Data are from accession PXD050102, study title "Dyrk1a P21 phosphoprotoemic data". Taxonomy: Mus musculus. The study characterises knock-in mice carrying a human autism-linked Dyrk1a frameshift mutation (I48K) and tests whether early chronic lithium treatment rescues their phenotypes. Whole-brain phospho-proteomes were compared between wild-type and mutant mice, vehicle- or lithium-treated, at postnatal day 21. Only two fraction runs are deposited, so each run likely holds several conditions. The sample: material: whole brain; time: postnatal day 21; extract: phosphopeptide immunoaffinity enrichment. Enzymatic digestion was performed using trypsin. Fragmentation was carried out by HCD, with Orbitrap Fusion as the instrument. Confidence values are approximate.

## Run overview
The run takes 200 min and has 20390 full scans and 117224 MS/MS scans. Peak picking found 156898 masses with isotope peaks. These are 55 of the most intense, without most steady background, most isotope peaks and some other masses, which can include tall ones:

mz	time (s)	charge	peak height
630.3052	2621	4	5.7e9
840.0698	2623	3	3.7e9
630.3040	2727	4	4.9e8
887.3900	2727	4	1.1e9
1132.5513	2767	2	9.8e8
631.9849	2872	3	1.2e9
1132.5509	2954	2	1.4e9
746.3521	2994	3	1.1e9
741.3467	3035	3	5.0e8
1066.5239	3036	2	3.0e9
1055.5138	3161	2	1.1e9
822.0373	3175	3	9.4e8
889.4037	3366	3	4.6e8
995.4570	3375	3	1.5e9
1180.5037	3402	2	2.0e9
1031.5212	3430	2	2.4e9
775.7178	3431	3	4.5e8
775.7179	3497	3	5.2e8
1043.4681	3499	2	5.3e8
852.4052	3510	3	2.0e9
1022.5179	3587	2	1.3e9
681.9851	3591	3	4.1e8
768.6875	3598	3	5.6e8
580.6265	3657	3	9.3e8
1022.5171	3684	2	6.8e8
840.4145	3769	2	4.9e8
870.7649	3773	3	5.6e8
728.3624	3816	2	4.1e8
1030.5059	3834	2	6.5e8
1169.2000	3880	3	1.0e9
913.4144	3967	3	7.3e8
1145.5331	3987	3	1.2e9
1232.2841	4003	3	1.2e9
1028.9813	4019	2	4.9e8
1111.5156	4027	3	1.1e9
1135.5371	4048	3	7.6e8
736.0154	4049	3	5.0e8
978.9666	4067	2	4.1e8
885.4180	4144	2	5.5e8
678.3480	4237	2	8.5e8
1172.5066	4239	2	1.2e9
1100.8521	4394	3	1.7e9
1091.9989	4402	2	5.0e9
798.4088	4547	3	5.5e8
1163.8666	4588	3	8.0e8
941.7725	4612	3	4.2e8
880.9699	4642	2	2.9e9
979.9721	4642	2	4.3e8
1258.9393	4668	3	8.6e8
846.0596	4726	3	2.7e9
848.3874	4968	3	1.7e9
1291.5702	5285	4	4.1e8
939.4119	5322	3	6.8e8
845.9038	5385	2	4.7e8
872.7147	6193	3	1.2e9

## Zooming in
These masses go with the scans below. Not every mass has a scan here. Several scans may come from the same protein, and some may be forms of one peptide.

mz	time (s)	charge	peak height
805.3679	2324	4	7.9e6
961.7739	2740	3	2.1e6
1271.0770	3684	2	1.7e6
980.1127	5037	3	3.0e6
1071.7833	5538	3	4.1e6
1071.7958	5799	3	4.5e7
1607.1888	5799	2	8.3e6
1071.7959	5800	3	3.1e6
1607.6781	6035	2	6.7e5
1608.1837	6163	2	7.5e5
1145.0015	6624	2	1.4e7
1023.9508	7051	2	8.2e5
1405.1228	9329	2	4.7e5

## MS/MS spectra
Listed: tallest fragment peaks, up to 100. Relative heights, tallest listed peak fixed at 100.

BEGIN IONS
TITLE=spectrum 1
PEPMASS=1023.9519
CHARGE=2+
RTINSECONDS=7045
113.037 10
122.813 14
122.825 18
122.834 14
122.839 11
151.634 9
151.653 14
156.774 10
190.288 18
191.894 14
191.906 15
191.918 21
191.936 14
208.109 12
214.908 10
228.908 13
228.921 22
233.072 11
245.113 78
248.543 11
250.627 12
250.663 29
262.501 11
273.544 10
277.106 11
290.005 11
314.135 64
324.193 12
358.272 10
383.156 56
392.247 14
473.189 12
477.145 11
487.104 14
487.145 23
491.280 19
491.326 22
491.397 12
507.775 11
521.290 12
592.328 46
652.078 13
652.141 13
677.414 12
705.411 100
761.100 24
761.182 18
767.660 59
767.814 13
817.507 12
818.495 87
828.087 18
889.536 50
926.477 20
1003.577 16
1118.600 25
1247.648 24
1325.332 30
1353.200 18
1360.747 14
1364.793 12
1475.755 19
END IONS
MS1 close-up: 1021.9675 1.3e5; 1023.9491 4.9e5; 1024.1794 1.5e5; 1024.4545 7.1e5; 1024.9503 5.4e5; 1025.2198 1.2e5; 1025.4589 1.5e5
Fragment assignments:
* 245.113 = y2 +PE
* 392.247 = b1 +(+304.21)-S
* 521.290 = b2 +E
* 592.328 = b3 +A
* 705.411 = b4 +L
* 818.495 = b5 +I
* 889.536 = b6 +A
* 1003.577 = b7 +N
* 1118.600 = b8 +D
* 1247.648 = b9 +E
* 1475.755 = b11 +LD
* 314.135 = y3-H3PO4
* 677.414 = a4
* 473.189 = internal DELD
Sequence: (+304.21)-SEALIANDELDC(+57.02)S(+79.97)PE
Match confidence: 99%
Other candidates: n/a

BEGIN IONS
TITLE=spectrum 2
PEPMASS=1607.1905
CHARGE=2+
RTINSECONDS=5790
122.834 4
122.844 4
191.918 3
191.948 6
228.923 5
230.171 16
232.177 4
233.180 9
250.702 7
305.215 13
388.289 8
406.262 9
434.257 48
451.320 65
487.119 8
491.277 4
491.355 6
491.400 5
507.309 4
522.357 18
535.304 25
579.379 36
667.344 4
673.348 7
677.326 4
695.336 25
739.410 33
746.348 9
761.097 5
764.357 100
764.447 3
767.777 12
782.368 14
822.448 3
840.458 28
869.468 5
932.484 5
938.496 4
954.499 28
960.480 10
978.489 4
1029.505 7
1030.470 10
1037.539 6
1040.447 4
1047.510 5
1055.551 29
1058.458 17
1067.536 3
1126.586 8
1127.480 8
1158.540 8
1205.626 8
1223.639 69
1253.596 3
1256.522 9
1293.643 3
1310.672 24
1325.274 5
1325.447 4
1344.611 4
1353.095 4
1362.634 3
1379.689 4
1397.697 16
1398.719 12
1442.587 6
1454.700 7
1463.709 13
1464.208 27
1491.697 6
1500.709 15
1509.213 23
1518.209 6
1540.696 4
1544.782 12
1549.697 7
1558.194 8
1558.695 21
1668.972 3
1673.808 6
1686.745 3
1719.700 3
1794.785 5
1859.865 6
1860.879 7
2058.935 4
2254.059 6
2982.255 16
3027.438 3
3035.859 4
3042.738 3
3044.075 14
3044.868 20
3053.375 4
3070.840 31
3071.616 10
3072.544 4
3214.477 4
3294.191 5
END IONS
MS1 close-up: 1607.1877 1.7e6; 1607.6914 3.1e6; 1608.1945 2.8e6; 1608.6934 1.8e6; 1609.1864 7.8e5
Fragment assignments:
* 451.320 = y1 +K(+304.21)
* 522.357 = y2 +A
* 579.379 = y3 +G
* 739.410 = y4 +C(+57.02)
* 840.458 = y5 +T
* 954.499 = y6 +N
* 1055.551 = y7 +T
* 1126.586 = y8 +A
* 1223.639 = y9 +P
* 1310.672 = y10 +S
* 1397.697 = y11 +S
* 1544.782 = y12 +F
* 1673.808 = y13 +E
* 1859.865 = y15 +GE
* 434.257 = b1 +(+304.21)-E
* 535.304 = b2 +T
* 695.336 = b3 +C(+57.02)
* 1058.458 = b6 +S(+79.97)PV
* 822.448 = y5-H2O
* 1037.539 = y7-H2O
* 1205.626 = y9-H2O
* 1293.643 = y10-NH3
* 1379.689 = y11-H2O
* 2254.059 = y19-H3PO4
* 677.326 = b3-H2O
* 764.357 = b4-H3PO4
* 960.480 = b6-H3PO4
* 1040.447 = b6-H2O
* 1127.480 = b7-H3PO4
* 1256.522 = b8-H3PO4
* 1442.587 = b10-H3PO4
* 406.262 = a1
* 507.309 = a2
* 667.344 = a3
* 1558.194 = precursor-H3PO4 2+
* 305.215 = whole tag
* 1558.695 = precursor-H3PO4 2+ isotope
* 1860.879 = y15 isotope
Sequence: (+304.21)-ETC(+57.02)S(+79.97)PVS(+79.97)EGEEFSSPATNTC(+57.02)GAK(+304.21)
Match confidence: 99%
Other candidates: n/a

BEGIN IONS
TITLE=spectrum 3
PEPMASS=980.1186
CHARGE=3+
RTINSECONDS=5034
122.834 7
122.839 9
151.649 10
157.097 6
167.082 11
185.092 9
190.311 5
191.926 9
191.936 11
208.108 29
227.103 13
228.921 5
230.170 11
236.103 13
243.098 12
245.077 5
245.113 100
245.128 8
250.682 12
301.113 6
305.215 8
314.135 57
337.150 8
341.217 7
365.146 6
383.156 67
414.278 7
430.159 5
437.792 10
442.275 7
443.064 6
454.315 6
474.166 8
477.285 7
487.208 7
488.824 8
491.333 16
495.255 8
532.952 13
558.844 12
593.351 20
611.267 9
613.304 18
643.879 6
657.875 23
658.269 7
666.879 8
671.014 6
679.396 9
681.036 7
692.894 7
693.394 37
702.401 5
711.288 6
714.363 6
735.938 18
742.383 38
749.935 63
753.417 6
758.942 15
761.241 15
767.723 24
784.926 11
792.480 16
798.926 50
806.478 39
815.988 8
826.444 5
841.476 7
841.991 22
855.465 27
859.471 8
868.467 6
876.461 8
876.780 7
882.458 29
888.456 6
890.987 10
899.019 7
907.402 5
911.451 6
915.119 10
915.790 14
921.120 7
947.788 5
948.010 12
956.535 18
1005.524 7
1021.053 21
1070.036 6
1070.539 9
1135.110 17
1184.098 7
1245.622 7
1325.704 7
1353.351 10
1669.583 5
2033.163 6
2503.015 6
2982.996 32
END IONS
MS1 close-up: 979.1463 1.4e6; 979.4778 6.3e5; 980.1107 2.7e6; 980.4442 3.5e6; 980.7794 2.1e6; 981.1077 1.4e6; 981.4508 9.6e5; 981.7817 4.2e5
Fragment assignments:
* 245.113 = y2 +PE
* 442.275 = b1 +(+304.21)-H
* 437.792 = b2 2+ +K(+304.21)
* 558.844 = b4 2+ +QN
* 742.383 = b7 2+ +S(+79.97)EA
* 798.926 = b8 2+ +L
* 855.465 = b9 2+ +I
* 890.987 = b10 2+ +A
* 948.010 = b11 2+ +N
* 1005.524 = b12 2+ +D
* 1070.036 = b13 2+ +E
* 1184.098 = b15 2+ +LD
* 227.103 = y2-H2O
* 314.135 = y3-H3PO4
* 474.166 = y4-H3PO4
* 593.351 = b5-H3PO4 2+
* 657.875 = b6-H3PO4 2+
* 693.394 = b7-H3PO4 2+
* 749.935 = b8-H3PO4 2+
* 806.478 = b9-H3PO4 2+
* 841.991 = b10-H3PO4 2+
* 899.019 = b11-H3PO4 2+
* 956.535 = b12-H3PO4 2+
* 1021.053 = b13-H3PO4 2+
* 1135.110 = b15-H3PO4 2+
* 414.278 = a1
* 245.077 = internal DE
* 301.113 = internal AND
* 430.159 = internal ANDE
* 443.064 = internal DC(+57.02)S(+79.97)
* 305.215 = whole tag
* 1070.539 = b13 2+ isotope
Sequence: (+304.21)-HK(+304.21)QNS(+79.97)EALIANDELDC(+57.02)S(+79.97)PE
Match confidence: 99%
Other candidates: n/a

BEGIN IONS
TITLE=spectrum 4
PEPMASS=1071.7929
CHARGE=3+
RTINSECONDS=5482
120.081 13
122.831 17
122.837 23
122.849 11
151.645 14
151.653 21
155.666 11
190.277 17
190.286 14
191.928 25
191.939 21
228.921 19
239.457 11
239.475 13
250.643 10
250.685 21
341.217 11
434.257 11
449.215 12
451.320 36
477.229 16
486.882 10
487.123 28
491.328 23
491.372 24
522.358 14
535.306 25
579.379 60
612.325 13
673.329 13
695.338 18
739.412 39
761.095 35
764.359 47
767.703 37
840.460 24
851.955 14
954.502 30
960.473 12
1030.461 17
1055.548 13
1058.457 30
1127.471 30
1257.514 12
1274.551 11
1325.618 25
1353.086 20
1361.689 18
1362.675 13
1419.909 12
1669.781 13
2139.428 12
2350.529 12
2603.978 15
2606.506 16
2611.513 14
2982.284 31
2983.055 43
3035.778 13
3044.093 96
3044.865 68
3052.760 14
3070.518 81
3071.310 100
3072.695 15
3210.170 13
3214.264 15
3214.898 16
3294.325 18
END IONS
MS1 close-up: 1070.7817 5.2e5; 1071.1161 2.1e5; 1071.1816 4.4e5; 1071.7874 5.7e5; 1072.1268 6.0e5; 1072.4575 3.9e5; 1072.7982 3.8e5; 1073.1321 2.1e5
The same neutral mass as scan 2, in a different charge state, but 5 min earlier. A modification may sit on another residue here, which would move the fragments between the two sites. Recurring here: that scan's b6, y1, y2, y3, y4, y5, y6 and y7.
Fragment assignments:
* 451.320 = y1 +K(+304.21)
* 522.358 = y2 +A
* 579.379 = y3 +G
* 739.412 = y4 +C(+57.02)
* 840.460 = y5 +T
* 954.502 = y6 +N
* 1055.548 = y7 +T
* 612.325 = y9 2+ +PA
* 434.257 = b1 +(+304.21)-E
* 535.306 = b2 +T
* 695.338 = b3 +C(+57.02)
* 1058.457 = b6 +S(+79.97)PV
* 764.359 = b4-H3PO4
* 960.473 = b6-H3PO4
* 1127.471 = b7-H2O
* 1030.461 = a6
* 120.081 = imm. F
Sequence: (+304.21)-ETC(+57.02)S(+79.97)PVSEGEEFSS(+79.97)PATNTC(+57.02)GAK(+304.21)
Match confidence: 65%
Other candidates: (+304.21)-ETC(+57.02)S(+79.97)PVSEGEEFS(+79.97)SPATNTC(+57.02)GAK(+304.21) - 25%

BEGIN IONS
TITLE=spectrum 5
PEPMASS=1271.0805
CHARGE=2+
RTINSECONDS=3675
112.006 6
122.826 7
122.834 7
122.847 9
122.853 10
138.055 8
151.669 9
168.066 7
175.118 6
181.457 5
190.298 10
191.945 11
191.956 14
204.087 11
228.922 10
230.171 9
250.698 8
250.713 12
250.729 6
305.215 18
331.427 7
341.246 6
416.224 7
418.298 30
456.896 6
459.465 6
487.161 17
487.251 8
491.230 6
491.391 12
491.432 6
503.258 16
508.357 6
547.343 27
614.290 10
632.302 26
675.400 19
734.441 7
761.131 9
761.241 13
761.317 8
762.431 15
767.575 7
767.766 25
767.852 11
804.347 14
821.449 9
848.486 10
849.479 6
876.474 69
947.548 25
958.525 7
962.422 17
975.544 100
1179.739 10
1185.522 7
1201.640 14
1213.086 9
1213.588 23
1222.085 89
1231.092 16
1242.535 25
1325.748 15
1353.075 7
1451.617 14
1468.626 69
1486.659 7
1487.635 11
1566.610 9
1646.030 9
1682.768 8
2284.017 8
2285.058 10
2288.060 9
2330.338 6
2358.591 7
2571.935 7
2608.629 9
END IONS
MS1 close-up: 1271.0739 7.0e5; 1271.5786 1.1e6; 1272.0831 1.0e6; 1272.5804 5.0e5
Fragment assignments:
* 175.118 = y1 +R
* 416.224 = y4 +SGP
* 503.258 = y5 +S
* 632.302 = y6 +E
* 804.347 = y8 +GD
* 962.422 = y10 +GT
* 1566.610 = y16
* 418.298 = b1 +(+304.21)-L
* 547.343 = b2 +E
* 675.400 = b3 +Q
* 762.431 = b4 +S
* 876.474 = b5 +N
* 975.544 = b6 +V
* 1201.640 = b8 +PE
* 614.290 = y6-H2O
* 1185.522 = y13-H3PO4
* 1242.535 = y14-H3PO4
* 1468.626 = y16-H3PO4
* 958.525 = b6-NH3
* 734.441 = a4
* 848.486 = a5
* 947.548 = a6
* 1222.085 = precursor-H3PO4 2+
* 305.215 = whole tag
Sequence: (+304.21)-LEQSNVPEGPGS(+79.97)GTGDESSGPR
Match confidence: 95%
Other candidates: n/a

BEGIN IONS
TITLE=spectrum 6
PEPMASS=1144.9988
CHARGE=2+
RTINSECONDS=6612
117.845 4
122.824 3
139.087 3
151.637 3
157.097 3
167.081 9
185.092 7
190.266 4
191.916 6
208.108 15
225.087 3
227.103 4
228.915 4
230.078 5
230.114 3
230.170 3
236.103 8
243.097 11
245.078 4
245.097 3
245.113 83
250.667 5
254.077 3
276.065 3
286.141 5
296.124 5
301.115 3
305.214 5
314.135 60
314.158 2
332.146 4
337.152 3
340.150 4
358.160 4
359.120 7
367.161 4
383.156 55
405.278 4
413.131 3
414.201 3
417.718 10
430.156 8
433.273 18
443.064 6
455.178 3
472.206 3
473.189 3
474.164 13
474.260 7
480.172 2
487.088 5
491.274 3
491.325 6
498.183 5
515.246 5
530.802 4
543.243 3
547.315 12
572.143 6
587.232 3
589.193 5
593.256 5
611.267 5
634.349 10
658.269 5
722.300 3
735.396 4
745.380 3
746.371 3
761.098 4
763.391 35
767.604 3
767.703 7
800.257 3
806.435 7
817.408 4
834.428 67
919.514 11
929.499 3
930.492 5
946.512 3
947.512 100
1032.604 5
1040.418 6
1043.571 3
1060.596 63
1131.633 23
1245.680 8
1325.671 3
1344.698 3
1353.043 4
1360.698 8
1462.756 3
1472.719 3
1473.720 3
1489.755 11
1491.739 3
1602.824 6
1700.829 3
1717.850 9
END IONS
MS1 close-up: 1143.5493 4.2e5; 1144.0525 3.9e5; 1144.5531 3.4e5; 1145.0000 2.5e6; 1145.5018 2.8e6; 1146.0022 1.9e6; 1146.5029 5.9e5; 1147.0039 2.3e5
Against scan 1, the neutral mass is about 242.09 Da heavier. Shared peaks include that scan's y2. Shifted by that mass: scan 1's b1 to 634.349 (b3 here), b2 to 763.391 (b4 here), b3 to 834.428 (b5 here), b4 to 947.512 (b6 here), b5 to 1060.596 (b7 here).
Fragment assignments:
* 245.113 = y2 +PE
* 572.143 = y4 +C(+57.02)S(+79.97)
* 800.257 = y6 +LD
* 433.273 = b1 +(+304.21)-Q
* 547.315 = b2 +N
* 634.349 = b3 +S
* 763.391 = b4 +E
* 834.428 = b5 +A
* 947.512 = b6 +L
* 1060.596 = b7 +I
* 1131.633 = b8 +A
* 1245.680 = b9 +N
* 1360.698 = b10 +D
* 1489.755 = b11 +E
* 1602.824 = b12 +L
* 1717.850 = b13 +D
* 227.103 = y2-H2O
* 314.135 = y3-H3PO4
* 474.164 = y4-H3PO4
* 589.193 = y5-H3PO4
* 745.380 = b4-H2O
* 746.371 = b4-NH3
* 817.408 = b5-NH3
* 929.499 = b6-H2O
* 930.492 = b6-NH3
* 1043.571 = b7-NH3
* 1472.719 = b11-NH3
* 1700.829 = b13-NH3
* 405.278 = a1
* 735.396 = a4
* 806.435 = a5
* 919.514 = a6
* 1032.604 = a7
* 230.078 = internal ND
* 245.078 = internal DE
* 276.065 = internal DC(+57.02)
* 301.115 = internal AND
* 340.150 = internal DEL-H2O
* 358.160 = internal DEL
* 359.120 = internal NDE
* 414.201 = internal IAND
* 430.156 = internal ANDE
* 443.064 = internal DC(+57.02)S(+79.97)
* 472.206 = internal NDEL
* 473.189 = internal DELD
* 305.214 = whole tag
* 1473.720 = b11-NH3 isotope
Sequence: (+304.21)-QNSEALIANDELDC(+57.02)S(+79.97)PE
Match confidence: 99%
Other candidates: n/a

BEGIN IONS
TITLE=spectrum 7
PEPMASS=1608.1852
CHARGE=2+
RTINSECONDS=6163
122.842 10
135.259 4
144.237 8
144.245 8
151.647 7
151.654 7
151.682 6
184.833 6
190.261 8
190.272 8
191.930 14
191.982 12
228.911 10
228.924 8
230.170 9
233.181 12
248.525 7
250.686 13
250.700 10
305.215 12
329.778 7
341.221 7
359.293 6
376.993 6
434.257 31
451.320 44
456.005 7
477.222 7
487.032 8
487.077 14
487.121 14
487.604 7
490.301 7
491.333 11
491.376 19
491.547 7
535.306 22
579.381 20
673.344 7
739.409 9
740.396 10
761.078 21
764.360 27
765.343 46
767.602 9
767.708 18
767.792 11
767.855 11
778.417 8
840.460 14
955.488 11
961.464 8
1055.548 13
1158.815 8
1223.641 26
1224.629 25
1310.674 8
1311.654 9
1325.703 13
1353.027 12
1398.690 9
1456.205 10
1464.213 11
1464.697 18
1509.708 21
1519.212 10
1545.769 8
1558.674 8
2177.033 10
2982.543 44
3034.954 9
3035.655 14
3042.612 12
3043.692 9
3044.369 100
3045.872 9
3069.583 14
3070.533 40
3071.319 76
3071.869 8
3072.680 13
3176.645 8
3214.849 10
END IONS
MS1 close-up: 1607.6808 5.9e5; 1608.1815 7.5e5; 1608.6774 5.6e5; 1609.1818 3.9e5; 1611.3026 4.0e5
Fragment assignments:
* 451.320 = y1 +K(+304.21)
* 579.381 = y3 +GA
* 739.409 = y4 +C(+57.02)
* 840.460 = y5 +T
* 955.488 = y6 +N(+0.98)
* 1224.629 = y9 +PAT
* 1311.654 = y10 +S
* 1398.690 = y11 +S
* 1545.769 = y12 +F
* 434.257 = b1 +(+304.21)-E
* 535.306 = b2 +T
* 764.360 = b4-H3PO4
* 1558.674 = precursor-H3PO4 2+
* 305.215 = whole tag
Sequence: (+304.21)-ETC(+57.02)S(+79.97)PVS(+79.97)EGEEFSSPATN(+0.98)TC(+57.02)GAK(+304.21) at M+1
Match confidence: 85%
Other candidates: other - 15%

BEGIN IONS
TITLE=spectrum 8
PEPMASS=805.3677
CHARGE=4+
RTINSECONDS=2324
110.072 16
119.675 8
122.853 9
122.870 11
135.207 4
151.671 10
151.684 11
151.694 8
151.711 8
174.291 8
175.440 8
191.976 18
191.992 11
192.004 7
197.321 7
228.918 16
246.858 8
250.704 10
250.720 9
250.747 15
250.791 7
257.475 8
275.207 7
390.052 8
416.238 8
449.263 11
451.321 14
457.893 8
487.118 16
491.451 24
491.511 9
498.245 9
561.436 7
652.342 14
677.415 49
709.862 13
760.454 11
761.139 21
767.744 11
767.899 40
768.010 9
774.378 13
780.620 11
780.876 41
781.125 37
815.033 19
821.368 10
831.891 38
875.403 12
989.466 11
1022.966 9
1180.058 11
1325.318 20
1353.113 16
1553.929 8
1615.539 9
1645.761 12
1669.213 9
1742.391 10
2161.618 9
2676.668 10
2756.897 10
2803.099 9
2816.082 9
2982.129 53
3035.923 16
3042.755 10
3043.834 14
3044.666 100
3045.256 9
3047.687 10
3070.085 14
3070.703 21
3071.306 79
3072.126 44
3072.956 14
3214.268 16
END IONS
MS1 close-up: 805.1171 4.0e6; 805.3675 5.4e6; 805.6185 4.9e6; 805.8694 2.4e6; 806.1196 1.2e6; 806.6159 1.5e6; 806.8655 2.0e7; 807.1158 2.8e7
Fragment assignments:
* 451.321 = y1 +K(+304.21)
* 677.415 = y3 +PE
* 498.245 = y5 2+ +HT(+79.97)
* 652.342 = b9 2+
* 709.862 = b10 2+ +D
* 774.378 = b11 2+ +E
* 831.891 = b12 2+ +D
* 875.403 = b13 2+ +S
* 760.454 = y4-H3PO4
* 449.263 = y5-H3PO4 2+
* 1645.761 = b12-NH3
* 1022.966 = b16-H2O 2+
* 780.620 = precursor-H3PO4 4+
* 110.072 = imm. H
* 780.876 = precursor-H3PO4 4+ isotope
* 781.125 = precursor-H3PO4 4+ 2nd isotope
Sequence: (+304.21)-RPSTAIEEDDEDSPSEC(+57.02)HT(+79.97)PEK(+304.21) at M+1
Match confidence: 85%
Other candidates: other - 15%

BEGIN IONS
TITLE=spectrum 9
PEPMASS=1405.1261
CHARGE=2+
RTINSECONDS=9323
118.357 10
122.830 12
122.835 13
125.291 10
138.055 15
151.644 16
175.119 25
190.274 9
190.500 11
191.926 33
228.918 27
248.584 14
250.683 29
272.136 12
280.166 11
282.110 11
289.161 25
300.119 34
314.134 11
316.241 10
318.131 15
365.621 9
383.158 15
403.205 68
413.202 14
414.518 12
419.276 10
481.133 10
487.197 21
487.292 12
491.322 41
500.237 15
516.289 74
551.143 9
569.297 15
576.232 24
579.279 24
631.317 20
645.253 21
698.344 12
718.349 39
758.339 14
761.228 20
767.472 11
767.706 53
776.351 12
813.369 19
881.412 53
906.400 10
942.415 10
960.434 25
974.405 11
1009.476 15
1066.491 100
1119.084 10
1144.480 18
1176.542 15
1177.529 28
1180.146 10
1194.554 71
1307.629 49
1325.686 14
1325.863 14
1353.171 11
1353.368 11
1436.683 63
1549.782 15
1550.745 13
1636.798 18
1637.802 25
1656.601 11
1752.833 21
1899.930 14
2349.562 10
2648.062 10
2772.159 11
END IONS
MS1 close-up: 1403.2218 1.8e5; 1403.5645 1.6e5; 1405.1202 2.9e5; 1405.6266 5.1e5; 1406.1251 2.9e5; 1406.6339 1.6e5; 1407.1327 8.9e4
Fragment assignments:
* 175.119 = y1 +R
* 289.161 = y2 +N
* 403.205 = y3 +N
* 516.289 = y4 +I
* 631.317 = y5 +D
* 718.349 = y6 +S
* 881.412 = y7 +Y
* 1009.476 = y8 +Q
* 1066.491 = y9 +G
* 1194.554 = y10 +Q
* 1307.629 = y11 +I
* 1436.683 = y12 +E
* 1636.798 = y14 +SL
* 318.131 = b3 +(+42.01)-SST
* 272.136 = y2-NH3
* 1176.542 = y10-H2O
* 1177.529 = y10-NH3
* 300.119 = b3-H2O
* 413.202 = b4-H2O
* 500.237 = b5-H3PO4
* 698.344 = b7-H3PO4
* 813.369 = b8-H3PO4
* 960.434 = b9-H3PO4
* 314.134 = internal PTD
* 481.133 = internal S(+79.97)PTD
* 576.232 = internal PTDFD
* 1637.802 = y14 isotope
Sequence: (+42.01)-SSTLS(+79.97)PTDFDSLEIQGQYSDINNR
Match confidence: 95%
Other candidates: n/a

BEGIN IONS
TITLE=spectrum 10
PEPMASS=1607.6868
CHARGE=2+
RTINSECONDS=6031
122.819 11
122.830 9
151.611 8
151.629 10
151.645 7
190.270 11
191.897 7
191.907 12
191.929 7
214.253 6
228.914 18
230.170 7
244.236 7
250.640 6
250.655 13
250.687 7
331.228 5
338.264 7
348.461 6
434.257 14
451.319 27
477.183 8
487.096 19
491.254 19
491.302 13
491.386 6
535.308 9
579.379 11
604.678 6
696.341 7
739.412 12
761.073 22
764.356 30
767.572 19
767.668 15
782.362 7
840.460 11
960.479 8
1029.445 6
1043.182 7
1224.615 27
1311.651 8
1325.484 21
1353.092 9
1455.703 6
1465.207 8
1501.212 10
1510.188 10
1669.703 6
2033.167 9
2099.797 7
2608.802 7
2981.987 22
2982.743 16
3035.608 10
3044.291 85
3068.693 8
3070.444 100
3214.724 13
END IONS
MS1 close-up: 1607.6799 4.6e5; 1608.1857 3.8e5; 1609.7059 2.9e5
Compared with scan 2, this peptide measures about 0.99 Da heavier. Shared peaks include scan 2's b1, b2, y1, y3, y4 and y5. Moved by the same mass: that scan's y9 to 1224.615, y10 to 1311.651.
Fragment assignments:
* 451.319 = y1 +K(+304.21)
* 579.379 = y3 +GA
* 739.412 = y4 +C(+57.02)
* 840.460 = y5 +T
* 1224.615 = y9
* 1311.651 = y10 +S
* 434.257 = b1 +(+304.21)-E
* 535.308 = b2 +T
* 782.362 = b4 +C(+57.02)S
* 764.356 = b4-H2O
* 960.479 = b6-H2O
Sequence: (+304.21)-ETC(+57.02)SPVS(+79.97)EGEEFS(+79.97)SPATN(+0.98)TC(+57.02)GAK(+304.21)
Match confidence: 75%
Other candidates: other - 25%

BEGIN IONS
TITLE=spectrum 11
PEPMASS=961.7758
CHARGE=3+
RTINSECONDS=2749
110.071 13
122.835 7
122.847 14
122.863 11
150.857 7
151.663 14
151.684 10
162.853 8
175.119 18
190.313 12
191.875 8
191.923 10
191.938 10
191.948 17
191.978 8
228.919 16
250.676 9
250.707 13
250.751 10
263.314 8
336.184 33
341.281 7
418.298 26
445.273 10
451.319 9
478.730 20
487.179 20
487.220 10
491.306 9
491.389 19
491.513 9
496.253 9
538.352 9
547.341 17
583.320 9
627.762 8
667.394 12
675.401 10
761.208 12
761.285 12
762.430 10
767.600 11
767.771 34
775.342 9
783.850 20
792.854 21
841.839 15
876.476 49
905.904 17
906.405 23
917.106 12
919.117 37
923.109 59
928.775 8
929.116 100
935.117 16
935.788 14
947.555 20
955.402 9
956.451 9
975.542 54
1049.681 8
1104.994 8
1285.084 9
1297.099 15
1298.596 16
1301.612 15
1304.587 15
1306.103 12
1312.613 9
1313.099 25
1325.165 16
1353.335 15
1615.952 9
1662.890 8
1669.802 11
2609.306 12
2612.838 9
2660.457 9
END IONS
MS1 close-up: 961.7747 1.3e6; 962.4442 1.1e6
Fragment assignments:
* 175.119 = y1 +R
* 336.184 = y6 2+
* 841.839 = y17 2+
* 418.298 = b1 +(+304.21)-L
* 547.341 = b2 +E
* 675.401 = b3 +Q
* 762.430 = b4 +S
* 876.476 = b5 +N
* 975.542 = b6 +V
* 956.451 = y9-H3PO4
* 478.730 = y9-H3PO4 2+
* 792.854 = y17-H3PO4 2+
* 905.904 = y19-H3PO4 2+
* 1306.103 = b24-H3PO4 2+
* 947.555 = a6
* 929.116 = precursor-H3PO4 3+
* 906.405 = y19-H3PO4 2+ isotope
Sequence: (+304.21)-LEQSNVPEGPGSGTGDESS(+79.97)GPRGER
Match confidence: 45%
Other candidates: (+304.21)-LEQSNVPEGPGSGTGDES(+79.97)SGPRGER - 35%; (+304.21)-LEQSNVPEGPGS(+79.97)GTGDESSGPRGER - 10%

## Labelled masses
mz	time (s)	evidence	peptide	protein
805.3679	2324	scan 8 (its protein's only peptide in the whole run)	(+304.21)-RPSTAIEEDDEDSPSEC(+57.02)HT(+79.97)PEK(+304.21) at M+1	Arel1 (rests on one peptide)
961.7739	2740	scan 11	(+304.21)-LEQSNVPEGPGSGTGDESS(+79.97)GPRGER (site uncertain)	Sptbn2
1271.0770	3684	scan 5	(+304.21)-LEQSNVPEGPGS(+79.97)GTGDESSGPR	Sptbn2
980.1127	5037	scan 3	(+304.21)-HK(+304.21)QNS(+79.97)EALIANDELDC(+57.02)S(+79.97)PE	Slc7a14
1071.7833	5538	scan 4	(+304.21)-ETC(+57.02)S(+79.97)PVSEGEEFSS(+79.97)PATNTC(+57.02)GAK(+304.21) (site uncertain)	Slc7a14
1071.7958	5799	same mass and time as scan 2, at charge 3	(+304.21)-ETC(+57.02)S(+79.97)PVS(+79.97)EGEEFSSPATNTC(+57.02)GAK(+304.21)	Slc7a14
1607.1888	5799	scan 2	(+304.21)-ETC(+57.02)S(+79.97)PVS(+79.97)EGEEFSSPATNTC(+57.02)GAK(+304.21)	Slc7a14
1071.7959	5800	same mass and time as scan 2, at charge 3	(+304.21)-ETC(+57.02)S(+79.97)PVS(+79.97)EGEEFSSPATNTC(+57.02)GAK(+304.21)	Slc7a14
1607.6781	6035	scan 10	(+304.21)-ETC(+57.02)SPVS(+79.97)EGEEFS(+79.97)SPATN(+0.98)TC(+57.02)GAK(+304.21) (uncertain)	Slc7a14, if the peptide is right
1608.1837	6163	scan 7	(+304.21)-ETC(+57.02)S(+79.97)PVS(+79.97)EGEEFSSPATN(+0.98)TC(+57.02)GAK(+304.21) at M+1	Slc7a14
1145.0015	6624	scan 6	(+304.21)-QNSEALIANDELDC(+57.02)S(+79.97)PE	Slc7a14
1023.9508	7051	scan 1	(+304.21)-SEALIANDELDC(+57.02)S(+79.97)PE	Slc7a14
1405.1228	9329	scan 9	(+42.01)-SSTLS(+79.97)PTDFDSLEIQGQYSDINNR	Sptbn2

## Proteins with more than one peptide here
- Scans 1, 2, 3, 4, 6 and 7: 4 peptides of Solute carrier family 7 member 14 (Slc7a14, Q8BXR1). These scans cover residues 462-484 and 753-771 of its 771 residues. Scan 10 may belong here too.
- Scans 5, 9 and 11: 3 peptides of Spectrin beta chain (Sptbn2, Q68FG2). These scans cover residues 2-25 and 2158-2182 of its 2388 residues.